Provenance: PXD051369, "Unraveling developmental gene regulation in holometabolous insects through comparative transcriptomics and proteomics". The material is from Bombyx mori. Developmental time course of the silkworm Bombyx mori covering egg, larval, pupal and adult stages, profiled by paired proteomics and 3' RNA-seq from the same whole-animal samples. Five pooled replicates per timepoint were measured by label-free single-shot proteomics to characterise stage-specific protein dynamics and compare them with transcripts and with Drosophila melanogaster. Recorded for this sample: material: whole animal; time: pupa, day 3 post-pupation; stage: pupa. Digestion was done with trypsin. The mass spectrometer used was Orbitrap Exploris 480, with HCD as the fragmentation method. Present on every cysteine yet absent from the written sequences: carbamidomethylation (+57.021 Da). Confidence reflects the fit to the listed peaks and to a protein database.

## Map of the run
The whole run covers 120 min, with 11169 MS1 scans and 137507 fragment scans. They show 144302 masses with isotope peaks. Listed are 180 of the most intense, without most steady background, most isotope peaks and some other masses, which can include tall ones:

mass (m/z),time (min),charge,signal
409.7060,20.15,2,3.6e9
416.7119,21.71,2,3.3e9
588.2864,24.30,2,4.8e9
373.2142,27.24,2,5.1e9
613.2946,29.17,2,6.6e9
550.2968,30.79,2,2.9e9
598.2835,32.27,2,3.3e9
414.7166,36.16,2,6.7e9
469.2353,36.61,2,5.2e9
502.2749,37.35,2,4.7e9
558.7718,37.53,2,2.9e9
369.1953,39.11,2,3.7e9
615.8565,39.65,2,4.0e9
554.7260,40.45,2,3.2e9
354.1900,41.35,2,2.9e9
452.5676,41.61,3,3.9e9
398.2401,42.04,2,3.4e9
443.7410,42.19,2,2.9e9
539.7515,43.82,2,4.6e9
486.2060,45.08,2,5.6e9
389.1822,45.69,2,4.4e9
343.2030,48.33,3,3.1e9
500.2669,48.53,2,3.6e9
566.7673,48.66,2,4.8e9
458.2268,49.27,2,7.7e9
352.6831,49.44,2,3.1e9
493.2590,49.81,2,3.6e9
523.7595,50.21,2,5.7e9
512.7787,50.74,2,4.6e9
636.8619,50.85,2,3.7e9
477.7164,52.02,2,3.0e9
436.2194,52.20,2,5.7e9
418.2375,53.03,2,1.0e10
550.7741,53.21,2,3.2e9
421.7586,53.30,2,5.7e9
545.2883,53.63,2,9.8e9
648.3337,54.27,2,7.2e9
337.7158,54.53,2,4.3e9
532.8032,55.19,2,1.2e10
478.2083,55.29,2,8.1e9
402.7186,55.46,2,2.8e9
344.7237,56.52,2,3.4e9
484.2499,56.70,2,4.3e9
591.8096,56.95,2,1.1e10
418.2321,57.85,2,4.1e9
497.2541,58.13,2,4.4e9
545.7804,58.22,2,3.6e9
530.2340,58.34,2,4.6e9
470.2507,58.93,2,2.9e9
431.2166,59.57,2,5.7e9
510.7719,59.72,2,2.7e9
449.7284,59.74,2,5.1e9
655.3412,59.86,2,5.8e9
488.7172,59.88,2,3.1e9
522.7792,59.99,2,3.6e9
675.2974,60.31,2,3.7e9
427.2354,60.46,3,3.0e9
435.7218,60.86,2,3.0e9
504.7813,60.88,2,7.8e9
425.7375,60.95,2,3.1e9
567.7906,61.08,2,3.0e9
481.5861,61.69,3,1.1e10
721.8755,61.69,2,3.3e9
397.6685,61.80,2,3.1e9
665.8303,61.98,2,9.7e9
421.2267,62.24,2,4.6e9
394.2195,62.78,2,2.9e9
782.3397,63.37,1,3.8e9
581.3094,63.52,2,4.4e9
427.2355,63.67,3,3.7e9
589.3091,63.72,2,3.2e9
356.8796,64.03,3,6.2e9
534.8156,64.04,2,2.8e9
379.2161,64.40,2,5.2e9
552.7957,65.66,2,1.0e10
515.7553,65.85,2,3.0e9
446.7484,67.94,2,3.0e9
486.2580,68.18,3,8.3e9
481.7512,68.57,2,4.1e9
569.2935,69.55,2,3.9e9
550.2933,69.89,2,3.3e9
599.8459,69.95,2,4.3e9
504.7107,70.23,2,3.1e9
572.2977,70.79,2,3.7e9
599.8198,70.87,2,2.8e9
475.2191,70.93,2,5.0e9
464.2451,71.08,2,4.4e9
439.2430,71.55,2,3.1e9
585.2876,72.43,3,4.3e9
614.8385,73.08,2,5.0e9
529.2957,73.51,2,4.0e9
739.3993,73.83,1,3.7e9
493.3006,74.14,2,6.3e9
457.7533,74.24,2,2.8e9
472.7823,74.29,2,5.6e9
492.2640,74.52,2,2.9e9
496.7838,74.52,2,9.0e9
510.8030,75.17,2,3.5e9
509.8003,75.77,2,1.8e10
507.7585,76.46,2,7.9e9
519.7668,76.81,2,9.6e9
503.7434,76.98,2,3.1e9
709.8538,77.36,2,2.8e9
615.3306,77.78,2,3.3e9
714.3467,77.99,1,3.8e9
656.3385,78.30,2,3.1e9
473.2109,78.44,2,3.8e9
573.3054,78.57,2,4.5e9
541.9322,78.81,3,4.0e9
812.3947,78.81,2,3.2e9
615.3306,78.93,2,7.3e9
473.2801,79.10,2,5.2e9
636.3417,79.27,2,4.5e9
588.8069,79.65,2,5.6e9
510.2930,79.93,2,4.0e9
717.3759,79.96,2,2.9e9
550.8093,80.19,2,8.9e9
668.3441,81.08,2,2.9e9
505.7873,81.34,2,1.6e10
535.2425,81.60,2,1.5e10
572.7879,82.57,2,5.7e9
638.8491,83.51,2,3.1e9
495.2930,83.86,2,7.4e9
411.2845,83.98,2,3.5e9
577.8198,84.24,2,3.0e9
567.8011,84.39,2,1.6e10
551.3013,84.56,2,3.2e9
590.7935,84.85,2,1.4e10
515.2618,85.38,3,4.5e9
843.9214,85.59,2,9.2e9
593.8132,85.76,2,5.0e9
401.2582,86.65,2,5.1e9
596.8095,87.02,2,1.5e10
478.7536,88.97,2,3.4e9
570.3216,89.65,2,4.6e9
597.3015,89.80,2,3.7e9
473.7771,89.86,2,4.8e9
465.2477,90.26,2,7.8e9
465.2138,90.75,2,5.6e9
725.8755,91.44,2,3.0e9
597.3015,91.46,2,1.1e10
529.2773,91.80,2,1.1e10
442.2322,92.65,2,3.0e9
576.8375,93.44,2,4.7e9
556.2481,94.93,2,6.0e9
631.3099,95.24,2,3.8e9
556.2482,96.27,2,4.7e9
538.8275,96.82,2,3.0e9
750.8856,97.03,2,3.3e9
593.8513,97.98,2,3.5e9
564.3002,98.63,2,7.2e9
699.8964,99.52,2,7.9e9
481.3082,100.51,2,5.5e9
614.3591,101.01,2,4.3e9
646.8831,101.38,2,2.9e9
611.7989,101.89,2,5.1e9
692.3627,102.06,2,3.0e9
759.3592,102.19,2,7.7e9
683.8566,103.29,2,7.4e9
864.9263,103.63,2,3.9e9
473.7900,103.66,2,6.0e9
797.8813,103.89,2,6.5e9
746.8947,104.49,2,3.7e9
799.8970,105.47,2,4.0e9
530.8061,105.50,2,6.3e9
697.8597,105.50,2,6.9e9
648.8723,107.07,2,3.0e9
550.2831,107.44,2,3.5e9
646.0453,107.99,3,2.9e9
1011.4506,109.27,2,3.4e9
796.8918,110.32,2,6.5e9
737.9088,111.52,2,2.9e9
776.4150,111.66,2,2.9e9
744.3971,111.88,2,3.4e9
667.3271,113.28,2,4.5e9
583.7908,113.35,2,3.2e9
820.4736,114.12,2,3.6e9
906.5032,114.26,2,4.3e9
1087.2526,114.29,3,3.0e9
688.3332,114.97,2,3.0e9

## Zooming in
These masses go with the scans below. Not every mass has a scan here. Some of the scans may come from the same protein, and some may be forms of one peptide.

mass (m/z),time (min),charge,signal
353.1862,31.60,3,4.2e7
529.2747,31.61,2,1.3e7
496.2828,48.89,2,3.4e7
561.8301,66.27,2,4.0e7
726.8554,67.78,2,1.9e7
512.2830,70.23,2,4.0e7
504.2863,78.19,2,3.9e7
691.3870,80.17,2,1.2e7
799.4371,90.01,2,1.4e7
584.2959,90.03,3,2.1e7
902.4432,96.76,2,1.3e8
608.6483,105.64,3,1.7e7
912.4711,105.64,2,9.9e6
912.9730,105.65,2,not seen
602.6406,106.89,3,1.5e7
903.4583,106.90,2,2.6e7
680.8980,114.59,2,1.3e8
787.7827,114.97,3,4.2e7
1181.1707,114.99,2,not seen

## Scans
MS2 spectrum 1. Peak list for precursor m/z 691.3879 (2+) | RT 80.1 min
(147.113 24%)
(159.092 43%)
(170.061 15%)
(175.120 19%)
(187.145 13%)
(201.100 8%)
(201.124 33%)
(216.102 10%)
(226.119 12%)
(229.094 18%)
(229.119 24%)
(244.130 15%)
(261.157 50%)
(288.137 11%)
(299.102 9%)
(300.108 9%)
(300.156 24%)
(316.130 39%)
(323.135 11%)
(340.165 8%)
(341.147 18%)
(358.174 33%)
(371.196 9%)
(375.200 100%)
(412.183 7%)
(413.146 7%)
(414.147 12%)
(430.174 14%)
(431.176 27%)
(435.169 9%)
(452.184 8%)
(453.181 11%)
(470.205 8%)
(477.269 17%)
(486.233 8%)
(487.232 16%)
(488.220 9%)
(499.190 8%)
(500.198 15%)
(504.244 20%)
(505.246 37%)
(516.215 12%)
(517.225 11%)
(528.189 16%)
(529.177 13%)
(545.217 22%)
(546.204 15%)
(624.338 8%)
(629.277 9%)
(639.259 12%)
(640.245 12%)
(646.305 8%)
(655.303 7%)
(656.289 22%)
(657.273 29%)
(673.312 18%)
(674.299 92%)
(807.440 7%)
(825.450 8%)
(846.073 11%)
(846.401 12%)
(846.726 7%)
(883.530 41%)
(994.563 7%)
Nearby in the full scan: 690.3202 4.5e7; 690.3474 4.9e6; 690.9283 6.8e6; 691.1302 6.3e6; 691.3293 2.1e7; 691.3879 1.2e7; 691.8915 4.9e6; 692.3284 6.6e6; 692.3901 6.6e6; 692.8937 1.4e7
Top hit: DIAAQPAQDVLLK 0.70
Fragment assignments: 147.113 = y1; 201.124 = a2; 229.119 = b2; 300.156 = b3; 371.196 = b4; 883.530 = y8; 994.563 = y9-NH3

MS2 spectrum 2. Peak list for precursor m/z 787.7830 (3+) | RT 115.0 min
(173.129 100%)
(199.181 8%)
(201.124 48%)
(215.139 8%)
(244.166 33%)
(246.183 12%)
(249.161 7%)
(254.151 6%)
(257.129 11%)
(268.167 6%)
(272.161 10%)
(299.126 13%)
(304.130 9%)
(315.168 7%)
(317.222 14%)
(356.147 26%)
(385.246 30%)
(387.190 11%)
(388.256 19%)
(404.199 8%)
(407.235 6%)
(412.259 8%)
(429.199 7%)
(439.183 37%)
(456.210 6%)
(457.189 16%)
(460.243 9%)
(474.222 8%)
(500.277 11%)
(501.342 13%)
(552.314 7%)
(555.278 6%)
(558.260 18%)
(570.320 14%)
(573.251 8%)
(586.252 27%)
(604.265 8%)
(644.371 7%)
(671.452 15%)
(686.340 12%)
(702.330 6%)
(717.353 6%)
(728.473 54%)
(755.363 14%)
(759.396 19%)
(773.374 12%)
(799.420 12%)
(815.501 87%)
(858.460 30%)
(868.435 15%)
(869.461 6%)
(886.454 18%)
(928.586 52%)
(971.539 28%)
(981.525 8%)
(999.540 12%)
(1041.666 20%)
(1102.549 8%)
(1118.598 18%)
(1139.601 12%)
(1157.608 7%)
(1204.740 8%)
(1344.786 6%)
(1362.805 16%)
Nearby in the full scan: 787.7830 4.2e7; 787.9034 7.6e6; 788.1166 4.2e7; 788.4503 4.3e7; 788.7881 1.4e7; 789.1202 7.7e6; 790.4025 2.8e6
Top hit: SIADSVEALIGTYLLSGGILAAVK 0.99
Fragment assignments: 173.129 = a2; 201.124 = b2; 244.166 = a3; 246.183 = y2; 254.151 = b3-H2O; 272.161 = b3; 315.168 = internal-LSGG; 317.222 = y3; 385.246 = internal-LIGT; 387.190 = b4; 388.256 = y4; 456.210 = b5-H2O; 474.222 = b5; 501.342 = y5; 555.278 = b6-H2O; 671.452 = y7; 702.330 = b7; 728.473 = y8; 755.363 = b8-H2O; 773.374 = b8; 815.501 = y9; 858.460 = a9; 868.435 = b9-H2O; 886.454 = b9; 928.586 = y10; 971.539 = a10; 981.525 = b10-H2O; 999.540 = b10; 1041.666 = y11; 1139.601 = b12-H2O; 1157.608 = b12; 1204.740 = y12; 1344.786 = y14-H2O; 1362.805 = y14

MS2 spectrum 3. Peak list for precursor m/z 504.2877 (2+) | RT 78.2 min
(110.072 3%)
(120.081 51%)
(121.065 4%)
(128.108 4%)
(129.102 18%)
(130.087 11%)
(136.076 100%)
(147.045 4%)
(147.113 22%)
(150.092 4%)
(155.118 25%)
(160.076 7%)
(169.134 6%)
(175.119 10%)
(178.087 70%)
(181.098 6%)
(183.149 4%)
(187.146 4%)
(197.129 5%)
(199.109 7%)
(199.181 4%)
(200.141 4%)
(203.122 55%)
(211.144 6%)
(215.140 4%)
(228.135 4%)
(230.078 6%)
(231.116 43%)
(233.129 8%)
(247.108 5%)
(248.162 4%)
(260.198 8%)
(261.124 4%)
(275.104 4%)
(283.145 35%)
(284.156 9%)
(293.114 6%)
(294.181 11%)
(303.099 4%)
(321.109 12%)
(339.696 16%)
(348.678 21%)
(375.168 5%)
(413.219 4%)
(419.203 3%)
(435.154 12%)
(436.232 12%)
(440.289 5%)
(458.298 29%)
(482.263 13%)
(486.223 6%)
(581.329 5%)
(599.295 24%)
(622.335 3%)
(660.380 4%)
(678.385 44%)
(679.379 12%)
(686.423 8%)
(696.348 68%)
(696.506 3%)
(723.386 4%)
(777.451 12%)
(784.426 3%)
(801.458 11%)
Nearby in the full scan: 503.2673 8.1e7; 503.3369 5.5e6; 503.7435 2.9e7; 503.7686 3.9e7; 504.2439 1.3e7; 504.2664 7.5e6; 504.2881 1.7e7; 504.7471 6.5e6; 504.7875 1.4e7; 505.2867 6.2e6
Top hit: VMVPVSFTK 0.90
Fragment assignments: 120.081 = immonium F; 129.102 = y1-H2O; 130.087 = y1-NH3; 147.113 = y1; 203.122 = a2; 231.116 = b2; 248.162 = y2; 339.696 = y6++; 482.263 = y4; 581.329 = y5; 660.380 = y6-H2O; 678.385 = y6; 777.451 = y7

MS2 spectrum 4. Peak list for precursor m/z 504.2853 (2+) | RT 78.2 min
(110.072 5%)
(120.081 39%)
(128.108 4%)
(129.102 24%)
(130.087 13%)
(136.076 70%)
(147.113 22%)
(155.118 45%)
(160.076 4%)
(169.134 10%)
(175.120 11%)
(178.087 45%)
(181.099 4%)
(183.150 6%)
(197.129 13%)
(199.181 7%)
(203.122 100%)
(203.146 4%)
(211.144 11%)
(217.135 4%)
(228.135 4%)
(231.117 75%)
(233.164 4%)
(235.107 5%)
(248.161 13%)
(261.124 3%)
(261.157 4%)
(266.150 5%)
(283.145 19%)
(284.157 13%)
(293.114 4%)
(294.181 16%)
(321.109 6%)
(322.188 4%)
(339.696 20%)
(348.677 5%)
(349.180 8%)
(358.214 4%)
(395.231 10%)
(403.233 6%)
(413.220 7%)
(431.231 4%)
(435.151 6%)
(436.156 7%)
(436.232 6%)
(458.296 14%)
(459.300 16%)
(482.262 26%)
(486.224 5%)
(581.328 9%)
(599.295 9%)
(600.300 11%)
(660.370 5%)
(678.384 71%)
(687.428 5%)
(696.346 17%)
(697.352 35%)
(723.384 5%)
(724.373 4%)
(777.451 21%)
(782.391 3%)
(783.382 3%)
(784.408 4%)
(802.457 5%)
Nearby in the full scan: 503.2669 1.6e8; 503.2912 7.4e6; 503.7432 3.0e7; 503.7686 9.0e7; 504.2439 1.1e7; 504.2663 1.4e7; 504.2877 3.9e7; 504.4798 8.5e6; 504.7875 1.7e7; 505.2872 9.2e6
Same precursor as scan 3 and at about the same time. Recurring here: that scan's b2, y1, y2, y4, y5, y6, y6++ and y7.
Top hit: VMVPVSFTK 0.99
Fragment assignments: 120.081 = immonium F; 129.102 = y1-H2O; 130.087 = y1-NH3; 147.113 = y1; 169.134 = internal-VP-CO; 197.129 = internal-VP; 203.122 = a2; 231.117 = b2; 235.107 = internal-SF; 248.161 = y2; 339.696 = y6++; 395.231 = y3; 431.231 = internal-PVSF; 482.262 = y4; 581.328 = y5; 660.370 = y6-H2O; 678.384 = y6; 777.451 = y7

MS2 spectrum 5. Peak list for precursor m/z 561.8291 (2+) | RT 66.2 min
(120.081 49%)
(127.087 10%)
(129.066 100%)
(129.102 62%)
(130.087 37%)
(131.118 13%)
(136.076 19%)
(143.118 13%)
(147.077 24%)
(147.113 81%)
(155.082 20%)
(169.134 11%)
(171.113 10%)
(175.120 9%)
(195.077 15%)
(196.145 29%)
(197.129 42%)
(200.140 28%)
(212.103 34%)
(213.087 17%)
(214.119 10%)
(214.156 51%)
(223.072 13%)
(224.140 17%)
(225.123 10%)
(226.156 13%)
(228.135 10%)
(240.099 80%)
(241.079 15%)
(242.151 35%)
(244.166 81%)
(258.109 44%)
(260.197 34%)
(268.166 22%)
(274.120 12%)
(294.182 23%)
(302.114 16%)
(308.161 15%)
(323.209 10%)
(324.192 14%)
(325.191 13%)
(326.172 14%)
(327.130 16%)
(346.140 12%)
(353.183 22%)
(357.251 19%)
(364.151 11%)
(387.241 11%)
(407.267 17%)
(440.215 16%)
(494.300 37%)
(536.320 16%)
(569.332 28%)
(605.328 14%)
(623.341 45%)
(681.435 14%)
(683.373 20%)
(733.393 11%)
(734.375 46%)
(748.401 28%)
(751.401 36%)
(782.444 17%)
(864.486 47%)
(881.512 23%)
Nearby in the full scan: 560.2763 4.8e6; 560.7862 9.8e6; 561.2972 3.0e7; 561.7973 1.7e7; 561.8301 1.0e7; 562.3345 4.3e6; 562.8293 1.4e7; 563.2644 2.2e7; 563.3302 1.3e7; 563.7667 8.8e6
Top hit: QIVVNPDIPK 0.99
Fragment assignments: 129.102 = y1-H2O; 130.087 = y1-NH3; 147.113 = y1; 214.156 = a2; 224.140 = b2-H2O; 225.123 = b2-NH3; 226.156 = y2-H2O; 242.151 = b2; 244.166 = y2; 323.209 = b3-H2O; 324.192 = b3-NH3; 326.172 = internal-PDI; 327.130 = internal-NPD; 357.251 = y3; 440.215 = internal-NPDI; 536.320 = b5-H2O; 569.332 = y5; 683.373 = y6; 748.401 = b7-H2O; 782.444 = y7; 864.486 = y8-NH3; 881.512 = y8
Further peaks fit a co-eluting peptide: EQLQESFLK, charge 2, m/z 561.30; its peaks: 258.109 = b2; 260.197 = y2; 407.267 = y3; 494.300 = y4; 623.341 = y5; 751.401 = y6

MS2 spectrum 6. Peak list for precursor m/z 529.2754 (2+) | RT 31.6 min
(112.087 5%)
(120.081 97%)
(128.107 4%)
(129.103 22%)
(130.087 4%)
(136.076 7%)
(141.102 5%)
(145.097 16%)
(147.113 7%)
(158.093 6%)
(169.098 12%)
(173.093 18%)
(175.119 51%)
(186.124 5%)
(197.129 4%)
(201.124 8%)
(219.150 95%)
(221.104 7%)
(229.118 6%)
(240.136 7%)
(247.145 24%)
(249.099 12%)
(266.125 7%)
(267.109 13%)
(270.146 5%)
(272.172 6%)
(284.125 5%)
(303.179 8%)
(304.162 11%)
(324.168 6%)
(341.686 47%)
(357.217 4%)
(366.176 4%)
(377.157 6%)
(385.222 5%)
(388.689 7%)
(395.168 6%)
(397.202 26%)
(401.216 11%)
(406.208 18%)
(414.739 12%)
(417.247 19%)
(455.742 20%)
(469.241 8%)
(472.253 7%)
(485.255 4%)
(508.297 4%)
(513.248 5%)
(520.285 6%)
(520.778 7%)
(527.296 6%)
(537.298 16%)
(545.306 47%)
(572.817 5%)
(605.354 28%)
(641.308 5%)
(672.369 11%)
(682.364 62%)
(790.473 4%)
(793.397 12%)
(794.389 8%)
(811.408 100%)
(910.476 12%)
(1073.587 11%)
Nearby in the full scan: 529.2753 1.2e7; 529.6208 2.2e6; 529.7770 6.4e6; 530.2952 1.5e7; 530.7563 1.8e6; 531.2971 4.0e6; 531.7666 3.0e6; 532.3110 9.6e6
Top hit: FVEHQIER 0.99
Fragment assignments: 112.087 = immonium R-NH3; 120.081 = immonium F; 158.093 = y1-NH3; 175.119 = y1; 201.124 = internal-VE-CO; 219.150 = a2; 229.118 = internal-VE; 247.145 = b2; 249.099 = internal-EH-H2O; 266.125 = internal-HQ; 267.109 = internal-EH; 304.162 = y2; 341.686 = y5++; 366.176 = internal-VEH; 377.157 = internal-EHQ-H2O; 395.168 = internal-EHQ; 397.202 = y6-H2O++; 406.208 = y6++; 417.247 = y3; 455.742 = y7++; 485.255 = a4; 513.248 = b4; 527.296 = y4-H2O; 545.306 = y4; 641.308 = b5; 682.364 = y5; 793.397 = y6-H2O; 811.408 = y6; 910.476 = y7

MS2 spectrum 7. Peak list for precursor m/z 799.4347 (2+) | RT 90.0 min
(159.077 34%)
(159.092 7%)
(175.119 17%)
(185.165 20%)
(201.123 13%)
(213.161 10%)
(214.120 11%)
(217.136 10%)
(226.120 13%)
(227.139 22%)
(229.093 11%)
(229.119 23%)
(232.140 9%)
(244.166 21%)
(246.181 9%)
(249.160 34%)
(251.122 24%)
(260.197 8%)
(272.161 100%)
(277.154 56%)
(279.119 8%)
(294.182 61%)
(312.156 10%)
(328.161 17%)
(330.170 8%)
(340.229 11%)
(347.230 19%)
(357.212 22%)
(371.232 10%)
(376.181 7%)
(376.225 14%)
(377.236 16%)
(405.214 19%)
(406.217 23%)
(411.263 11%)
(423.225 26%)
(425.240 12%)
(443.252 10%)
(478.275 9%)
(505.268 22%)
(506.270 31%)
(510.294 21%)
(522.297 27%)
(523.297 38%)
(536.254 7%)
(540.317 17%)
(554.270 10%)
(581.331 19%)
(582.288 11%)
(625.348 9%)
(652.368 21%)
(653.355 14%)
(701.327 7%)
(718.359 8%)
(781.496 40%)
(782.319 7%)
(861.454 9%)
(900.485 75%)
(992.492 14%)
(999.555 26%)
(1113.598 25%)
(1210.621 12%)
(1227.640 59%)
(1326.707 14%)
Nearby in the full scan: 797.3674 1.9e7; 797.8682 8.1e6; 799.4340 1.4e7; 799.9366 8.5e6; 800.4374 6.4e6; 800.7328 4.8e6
Top hit: SALVNNVTFAAYTVK 0.99
Fragment assignments: 159.077 = b2; 244.166 = a3; 246.181 = y2; 272.161 = b3; 328.161 = internal-VNN; 347.230 = y3; 371.232 = b4; 510.294 = y4; 581.331 = y5; 582.288 = b6-NH3; 652.368 = y6; 900.485 = y8; 999.555 = y9; 1113.598 = y10; 1210.621 = y11-NH3; 1227.640 = y11; 1326.707 = y12

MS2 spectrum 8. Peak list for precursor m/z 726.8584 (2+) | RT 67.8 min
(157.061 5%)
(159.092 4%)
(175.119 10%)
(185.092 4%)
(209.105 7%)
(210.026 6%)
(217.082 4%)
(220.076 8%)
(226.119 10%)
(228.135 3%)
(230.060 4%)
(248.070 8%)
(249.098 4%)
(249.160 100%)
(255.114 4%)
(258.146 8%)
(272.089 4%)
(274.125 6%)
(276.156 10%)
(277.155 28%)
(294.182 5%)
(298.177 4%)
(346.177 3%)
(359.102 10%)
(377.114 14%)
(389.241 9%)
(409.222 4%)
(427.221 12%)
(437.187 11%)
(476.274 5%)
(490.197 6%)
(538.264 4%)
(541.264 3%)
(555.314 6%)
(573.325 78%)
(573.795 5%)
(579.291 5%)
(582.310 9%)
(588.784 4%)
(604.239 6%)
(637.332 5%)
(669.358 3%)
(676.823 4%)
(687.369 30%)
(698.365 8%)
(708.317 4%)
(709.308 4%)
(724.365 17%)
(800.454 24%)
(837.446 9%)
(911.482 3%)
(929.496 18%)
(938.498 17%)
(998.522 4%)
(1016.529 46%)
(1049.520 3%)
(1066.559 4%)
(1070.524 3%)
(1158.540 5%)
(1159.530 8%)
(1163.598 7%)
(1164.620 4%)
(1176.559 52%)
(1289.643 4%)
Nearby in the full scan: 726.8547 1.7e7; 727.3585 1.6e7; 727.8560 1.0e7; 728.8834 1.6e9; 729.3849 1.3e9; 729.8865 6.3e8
Top hit: YLCSELNPSLEK 0.99
Fragment assignments: 185.092 = internal-PS; 217.082 = internal-SE; 220.076 = internal-CS-CO; 228.135 = internal-LN; 230.060 = internal-CS-H2O; 248.070 = internal-CS; 249.160 = a2; 258.146 = y2-H2O; 274.125 = internal-LC; 276.156 = y2; 277.155 = b2; 298.177 = internal-PSL; 359.102 = internal-CSE-H2O; 377.114 = internal-CSE; 389.241 = y3; 427.221 = internal-PSLE; 437.187 = b3; 476.274 = y4; 490.197 = internal-LCSE; 555.314 = y5-H2O; 573.325 = y5; 588.784 = y10++; 669.358 = y6-H2O; 687.369 = y6; 800.454 = y7; 911.482 = y8-H2O; 929.496 = y8; 998.522 = y9-H2O; 1016.529 = y9; 1158.540 = y10-H2O; 1176.559 = y10; 1289.643 = y11

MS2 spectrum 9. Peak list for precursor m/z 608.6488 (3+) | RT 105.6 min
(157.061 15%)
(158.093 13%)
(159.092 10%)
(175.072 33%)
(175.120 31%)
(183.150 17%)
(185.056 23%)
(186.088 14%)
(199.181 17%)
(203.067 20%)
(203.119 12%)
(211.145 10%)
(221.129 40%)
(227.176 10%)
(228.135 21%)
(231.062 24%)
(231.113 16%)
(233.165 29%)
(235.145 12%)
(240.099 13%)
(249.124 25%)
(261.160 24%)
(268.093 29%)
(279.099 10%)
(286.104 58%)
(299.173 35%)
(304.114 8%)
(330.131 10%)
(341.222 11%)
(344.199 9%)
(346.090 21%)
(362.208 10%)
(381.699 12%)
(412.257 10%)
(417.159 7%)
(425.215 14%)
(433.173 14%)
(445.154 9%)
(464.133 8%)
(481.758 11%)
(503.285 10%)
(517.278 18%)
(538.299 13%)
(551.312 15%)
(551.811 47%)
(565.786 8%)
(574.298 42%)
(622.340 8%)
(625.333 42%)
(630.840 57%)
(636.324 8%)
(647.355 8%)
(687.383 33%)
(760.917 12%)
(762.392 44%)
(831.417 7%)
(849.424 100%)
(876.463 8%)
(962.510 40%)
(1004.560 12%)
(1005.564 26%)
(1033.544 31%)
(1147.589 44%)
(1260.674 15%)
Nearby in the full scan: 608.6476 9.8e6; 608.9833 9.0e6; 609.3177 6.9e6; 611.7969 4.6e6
Top hit: DSTFLLNALSHSSYIR 0.99
Fragment assignments: 158.093 = y1-NH3; 175.072 = a2; 175.120 = y1; 185.056 = b2-H2O; 186.088 = internal-NA; 199.181 = internal-LL-CO; 203.067 = b2; 221.129 = internal-TF-CO; 227.176 = internal-LL; 228.135 = internal-LN; 231.113 = internal-TF-H2O; 233.165 = internal-FL-CO; 249.124 = internal-TF; 261.160 = internal-FL; 286.104 = b3-H2O; 299.173 = internal-LNA; 304.114 = b3; 341.222 = internal-LLN; 344.199 = internal-TFL-H2O; 362.208 = internal-TFL; 381.699 = y6++; 412.257 = internal-LLNA; 425.215 = y7++; 433.173 = b4-H2O; 481.758 = y8++; 517.278 = y9++; 538.299 = y4; 565.786 = y10-NH3++; 574.298 = y10++; 625.333 = y5; 630.840 = y11++; 687.383 = y12++; 760.917 = y13++; 762.392 = y6; 831.417 = y7-H2O; 849.424 = y7; 962.510 = y8; 1033.544 = y9; 1147.589 = y10; 1260.674 = y11

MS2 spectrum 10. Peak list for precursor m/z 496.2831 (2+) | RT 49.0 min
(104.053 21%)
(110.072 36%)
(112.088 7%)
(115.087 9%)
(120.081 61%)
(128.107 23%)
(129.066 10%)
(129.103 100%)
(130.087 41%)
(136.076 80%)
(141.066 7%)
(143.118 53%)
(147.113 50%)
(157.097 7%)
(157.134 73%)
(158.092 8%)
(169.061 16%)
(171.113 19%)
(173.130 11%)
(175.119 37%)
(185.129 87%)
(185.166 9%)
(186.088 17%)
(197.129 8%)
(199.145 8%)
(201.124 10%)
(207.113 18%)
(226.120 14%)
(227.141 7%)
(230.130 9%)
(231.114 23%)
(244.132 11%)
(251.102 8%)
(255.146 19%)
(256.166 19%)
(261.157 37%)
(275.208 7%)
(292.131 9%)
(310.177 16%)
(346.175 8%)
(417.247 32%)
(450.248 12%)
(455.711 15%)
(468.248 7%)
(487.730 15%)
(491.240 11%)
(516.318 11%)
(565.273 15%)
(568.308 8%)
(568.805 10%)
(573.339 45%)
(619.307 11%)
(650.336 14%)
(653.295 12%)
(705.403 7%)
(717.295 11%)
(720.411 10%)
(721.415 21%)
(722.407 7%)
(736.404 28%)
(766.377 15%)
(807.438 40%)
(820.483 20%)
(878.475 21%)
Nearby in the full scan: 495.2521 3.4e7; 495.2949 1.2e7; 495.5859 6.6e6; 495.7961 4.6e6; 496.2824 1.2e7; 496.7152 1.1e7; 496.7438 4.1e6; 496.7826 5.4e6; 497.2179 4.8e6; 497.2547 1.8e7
Top hit: LAAYGVGVNK 0.99
Fragment assignments: 129.103 = y1-H2O; 130.087 = y1-NH3; 136.076 = immonium Y; 147.113 = y1; 157.097 = internal-GV; 157.134 = a2; 185.129 = b2; 244.132 = y2-NH3; 256.166 = b3; 261.157 = y2; 292.131 = internal-AYG; 417.247 = y4; 516.318 = y5; 573.339 = y6; 736.404 = y7; 807.438 = y8; 878.475 = y9

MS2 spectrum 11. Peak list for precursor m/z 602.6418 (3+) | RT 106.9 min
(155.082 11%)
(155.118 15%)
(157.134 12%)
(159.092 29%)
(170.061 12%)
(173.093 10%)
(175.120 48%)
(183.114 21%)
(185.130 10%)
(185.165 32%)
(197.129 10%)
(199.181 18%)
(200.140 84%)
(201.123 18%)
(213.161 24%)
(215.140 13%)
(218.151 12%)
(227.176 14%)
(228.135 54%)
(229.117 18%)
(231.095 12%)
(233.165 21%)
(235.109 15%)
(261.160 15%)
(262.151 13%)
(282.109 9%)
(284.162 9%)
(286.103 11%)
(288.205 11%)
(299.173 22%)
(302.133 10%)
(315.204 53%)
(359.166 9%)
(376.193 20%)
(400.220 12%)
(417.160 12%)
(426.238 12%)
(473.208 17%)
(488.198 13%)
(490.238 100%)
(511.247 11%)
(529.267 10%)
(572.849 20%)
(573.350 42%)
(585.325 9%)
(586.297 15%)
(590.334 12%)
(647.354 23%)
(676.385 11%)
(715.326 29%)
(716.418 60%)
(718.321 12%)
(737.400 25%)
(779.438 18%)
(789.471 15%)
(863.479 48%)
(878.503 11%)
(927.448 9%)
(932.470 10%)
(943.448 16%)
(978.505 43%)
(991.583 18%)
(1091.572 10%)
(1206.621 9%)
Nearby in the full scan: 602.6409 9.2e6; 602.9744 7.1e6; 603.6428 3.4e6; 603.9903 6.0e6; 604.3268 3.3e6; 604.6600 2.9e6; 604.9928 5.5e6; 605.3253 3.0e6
Top hit: NLATEADIDFLLNNSR 0.99
Fragment assignments: 155.082 = internal-AT-H2O; 157.134 = internal-LA-CO; 173.093 = internal-AT; 175.120 = y1; 185.130 = internal-LA; 199.181 = internal-LL-CO; 200.140 = a2; 201.123 = internal-DI-CO; 227.176 = internal-LL; 228.135 = b2; 229.117 = internal-DI; 233.165 = internal-FL-CO; 261.160 = internal-FL; 262.151 = y2; 299.173 = b3; 359.166 = y3-NH3; 376.193 = y3; 400.220 = b4; 473.208 = y4-NH3; 490.238 = y4; 511.247 = b5-H2O; 529.267 = b5; 586.297 = y5-NH3; 715.326 = b7; 716.418 = y6; 863.479 = y7; 943.448 = b9; 978.505 = y8; 1091.572 = y9; 1206.621 = y10

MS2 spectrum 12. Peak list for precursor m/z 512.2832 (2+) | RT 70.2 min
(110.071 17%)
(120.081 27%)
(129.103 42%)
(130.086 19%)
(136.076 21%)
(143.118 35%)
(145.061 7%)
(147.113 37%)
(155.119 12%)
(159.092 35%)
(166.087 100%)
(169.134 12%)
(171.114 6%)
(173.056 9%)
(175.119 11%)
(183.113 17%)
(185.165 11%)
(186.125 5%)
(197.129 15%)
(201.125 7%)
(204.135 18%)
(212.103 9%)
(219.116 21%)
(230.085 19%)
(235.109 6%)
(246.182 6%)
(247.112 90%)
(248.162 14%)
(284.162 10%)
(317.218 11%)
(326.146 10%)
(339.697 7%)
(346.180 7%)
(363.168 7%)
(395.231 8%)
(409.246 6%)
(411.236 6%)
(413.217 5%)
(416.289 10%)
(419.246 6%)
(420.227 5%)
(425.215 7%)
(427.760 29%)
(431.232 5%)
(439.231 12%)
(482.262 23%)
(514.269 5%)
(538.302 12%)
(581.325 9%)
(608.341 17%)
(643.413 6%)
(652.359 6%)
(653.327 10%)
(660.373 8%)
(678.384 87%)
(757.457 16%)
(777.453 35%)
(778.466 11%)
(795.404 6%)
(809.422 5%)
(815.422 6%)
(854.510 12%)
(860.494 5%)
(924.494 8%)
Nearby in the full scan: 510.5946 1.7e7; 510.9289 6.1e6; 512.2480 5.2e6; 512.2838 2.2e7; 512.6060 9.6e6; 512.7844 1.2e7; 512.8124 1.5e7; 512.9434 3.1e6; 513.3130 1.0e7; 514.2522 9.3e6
Compared with scan 3, this peptide measures about 15.99 Da heavier. Shared peaks include that scan's y1, y2, y4, y6, y6++ and y7. Shifted by that mass: that scan's b2 to 247.112.
Top hit: VM[Oxidation]VPVSFTK 0.99
Fragment assignments: 120.081 = immonium F; 129.103 = y1-H2O; 130.086 = y1-NH3; 147.113 = y1; 183.113 = b2-CH4SO; 219.116 = a2; 247.112 = b2; 248.162 = y2; 284.162 = internal-PVS; 339.697 = y6++; 346.180 = b3; 395.231 = y3; 431.232 = internal-PVSF; 482.262 = y4; 660.373 = y6-H2O; 678.384 = y6; 777.453 = y7; 860.494 = y8-CH4SO; 924.494 = y8
Further peaks fit a co-eluting peptide: GIPNNIVLGK, charge 2, m/z 512.81; its peaks: 171.114 = b2; 204.135 = y2; 317.218 = y3; 416.289 = y4; 643.413 = y6; 757.457 = y7; 854.510 = y8

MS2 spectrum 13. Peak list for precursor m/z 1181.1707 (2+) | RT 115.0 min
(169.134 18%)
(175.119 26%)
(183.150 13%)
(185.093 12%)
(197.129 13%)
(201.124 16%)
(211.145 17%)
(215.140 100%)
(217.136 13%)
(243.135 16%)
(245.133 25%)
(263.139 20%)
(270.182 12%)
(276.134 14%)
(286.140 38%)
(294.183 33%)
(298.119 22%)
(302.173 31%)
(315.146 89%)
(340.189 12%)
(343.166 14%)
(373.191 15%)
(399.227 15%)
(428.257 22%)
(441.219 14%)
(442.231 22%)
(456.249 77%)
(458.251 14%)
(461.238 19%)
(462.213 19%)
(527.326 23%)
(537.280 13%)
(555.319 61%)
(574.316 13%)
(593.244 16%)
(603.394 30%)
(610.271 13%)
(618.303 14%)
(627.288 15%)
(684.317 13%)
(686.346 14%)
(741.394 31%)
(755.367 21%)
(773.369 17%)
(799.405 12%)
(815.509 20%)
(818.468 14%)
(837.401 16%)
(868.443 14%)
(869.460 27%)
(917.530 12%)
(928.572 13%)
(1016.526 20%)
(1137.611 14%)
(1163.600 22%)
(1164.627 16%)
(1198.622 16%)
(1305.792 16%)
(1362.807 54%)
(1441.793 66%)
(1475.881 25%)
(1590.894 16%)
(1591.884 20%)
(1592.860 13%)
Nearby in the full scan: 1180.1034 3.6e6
The same neutral mass as scan 2, at another charge and at about the same time. Shared peaks include that scan's b2, b8, y9, y10 and y14.
Top hit: SIADSVEALIGTYLLSGGILAAVK 0.90
Fragment assignments: 201.124 = b2; 684.317 = b7-H2O; 755.367 = b8-H2O; 773.369 = b8; 815.509 = y9; 868.443 = b9-H2O; 928.572 = y10; 1305.792 = y13; 1362.807 = y14; 1475.881 = y15

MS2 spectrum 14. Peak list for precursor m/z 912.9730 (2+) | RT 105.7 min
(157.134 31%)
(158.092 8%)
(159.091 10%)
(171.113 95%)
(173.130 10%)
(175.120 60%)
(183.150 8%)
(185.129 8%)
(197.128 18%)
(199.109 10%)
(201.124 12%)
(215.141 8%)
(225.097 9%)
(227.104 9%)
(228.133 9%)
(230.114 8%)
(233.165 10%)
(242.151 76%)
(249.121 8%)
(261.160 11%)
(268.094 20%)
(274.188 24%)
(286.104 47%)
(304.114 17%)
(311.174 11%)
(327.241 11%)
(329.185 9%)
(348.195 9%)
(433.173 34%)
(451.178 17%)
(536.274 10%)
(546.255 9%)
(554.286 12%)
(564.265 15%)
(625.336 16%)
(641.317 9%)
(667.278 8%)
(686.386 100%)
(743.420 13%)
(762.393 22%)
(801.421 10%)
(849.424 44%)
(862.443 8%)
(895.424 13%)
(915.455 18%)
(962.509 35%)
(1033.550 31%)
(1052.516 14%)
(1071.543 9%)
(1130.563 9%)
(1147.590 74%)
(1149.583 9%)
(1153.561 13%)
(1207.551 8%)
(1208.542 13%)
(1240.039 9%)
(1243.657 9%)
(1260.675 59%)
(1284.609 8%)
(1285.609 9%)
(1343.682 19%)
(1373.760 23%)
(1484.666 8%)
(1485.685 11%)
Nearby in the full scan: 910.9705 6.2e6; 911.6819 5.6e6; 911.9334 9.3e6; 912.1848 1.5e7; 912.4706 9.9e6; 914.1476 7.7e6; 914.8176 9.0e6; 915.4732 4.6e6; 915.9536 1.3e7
Top hit: DSTFLLNALSHSSYIR isolated at M+1 0.99
Fragment assignments: 157.134 = internal-AL-CO; 158.092 = y1-NH3; 173.130 = internal-LS-CO; 175.120 = y1; 185.129 = internal-AL; 201.124 = internal-LS; 225.097 = internal-SH; 233.165 = internal-FL-CO; 261.160 = internal-FL; 286.104 = b3-H2O; 304.114 = b3; 433.173 = b4-H2O; 536.274 = a5; 546.255 = b5-H2O; 564.265 = b5; 625.336 = y5; 762.393 = y6; 849.424 = y7; 962.509 = y8; 1033.550 = y9; 1130.563 = y10-NH3; 1147.590 = y10; 1243.657 = y11-NH3; 1260.675 = y11; 1373.760 = y12

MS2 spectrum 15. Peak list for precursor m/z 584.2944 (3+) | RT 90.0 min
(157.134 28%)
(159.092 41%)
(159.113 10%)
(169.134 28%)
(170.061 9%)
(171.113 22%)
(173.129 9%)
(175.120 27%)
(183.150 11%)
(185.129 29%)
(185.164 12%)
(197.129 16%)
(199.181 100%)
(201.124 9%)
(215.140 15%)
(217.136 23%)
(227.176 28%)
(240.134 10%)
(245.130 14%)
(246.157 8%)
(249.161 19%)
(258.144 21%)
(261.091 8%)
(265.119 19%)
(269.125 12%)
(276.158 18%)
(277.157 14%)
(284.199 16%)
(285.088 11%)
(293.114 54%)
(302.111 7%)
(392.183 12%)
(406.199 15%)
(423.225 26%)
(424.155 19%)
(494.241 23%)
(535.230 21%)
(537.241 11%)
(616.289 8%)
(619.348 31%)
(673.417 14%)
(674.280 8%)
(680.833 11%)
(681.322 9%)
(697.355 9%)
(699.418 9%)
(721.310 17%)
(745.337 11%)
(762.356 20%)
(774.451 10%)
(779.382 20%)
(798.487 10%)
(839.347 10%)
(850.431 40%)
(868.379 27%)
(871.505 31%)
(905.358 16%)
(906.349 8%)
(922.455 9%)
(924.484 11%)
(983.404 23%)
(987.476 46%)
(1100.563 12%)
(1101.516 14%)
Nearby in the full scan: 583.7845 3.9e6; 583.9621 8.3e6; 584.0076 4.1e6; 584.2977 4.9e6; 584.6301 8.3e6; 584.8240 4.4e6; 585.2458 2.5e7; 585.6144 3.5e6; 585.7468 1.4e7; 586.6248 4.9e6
Top hit: ILYEMIHACPVFEK isolated at M+1 0.99
Fragment assignments: 199.181 = a2; 227.176 = b2; 258.144 = y2-H2O; 276.158 = y2; 406.199 = y3-NH3; 423.225 = y3; 424.155 = internal-YEM; 494.241 = y8++; 537.241 = internal-LYEM; 619.348 = y5; 680.833 = y11++; 762.356 = y12++; 779.382 = y6; 987.476 = y8; 1100.563 = y9

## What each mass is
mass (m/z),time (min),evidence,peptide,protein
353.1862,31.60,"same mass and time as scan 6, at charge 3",FVEHQIER,Dicer-2
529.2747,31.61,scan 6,FVEHQIER,Dicer-2
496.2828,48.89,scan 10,LAAYGVGVNK,Dicer-2
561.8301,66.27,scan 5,QIVVNPDIPK,Dicer-2
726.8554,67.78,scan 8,YLCSELNPSLEK,Dicer-2
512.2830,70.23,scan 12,VM[Oxidation]VPVSFTK,Dicer-2
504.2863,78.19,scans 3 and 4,VMVPVSFTK,Dicer-2
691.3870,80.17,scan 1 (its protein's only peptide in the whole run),DIAAQPAQDVLLK (uncertain),"Uncharacterized protein (A0A8R2GAR7), if the peptide is right (rests on one peptide)"
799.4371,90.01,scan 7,SALVNNVTFAAYTVK,Dicer-2
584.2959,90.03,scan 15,ILYEMIHACPVFEK isolated at M+1,Dicer-2
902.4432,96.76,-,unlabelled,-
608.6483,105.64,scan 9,DSTFLLNALSHSSYIR,Dicer-2
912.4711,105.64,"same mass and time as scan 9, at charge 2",DSTFLLNALSHSSYIR,Dicer-2
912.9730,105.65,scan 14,DSTFLLNALSHSSYIR isolated at M+1,Dicer-2
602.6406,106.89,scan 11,NLATEADIDFLLNNSR,Dicer-2
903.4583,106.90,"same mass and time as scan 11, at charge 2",NLATEADIDFLLNNSR,Dicer-2
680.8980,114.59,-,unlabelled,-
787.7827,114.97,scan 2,SIADSVEALIGTYLLSGGILAAVK,Dicer-2
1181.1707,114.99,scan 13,SIADSVEALIGTYLLSGGILAAVK,Dicer-2

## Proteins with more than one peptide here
- Scans 2, 3, 4, 5, 6, 7, 8, 9, 10, 11, 12, 13, 14 and 15: 10 peptides of DICER-2 (Dicer-2, D7UT11). These scans cover residues 1356-1379, 1408-1423, 1436-1451, 1494-1508, 1514-1525, 1530-1537, 1614-1646 and 1651-1660 of its 1677 residues.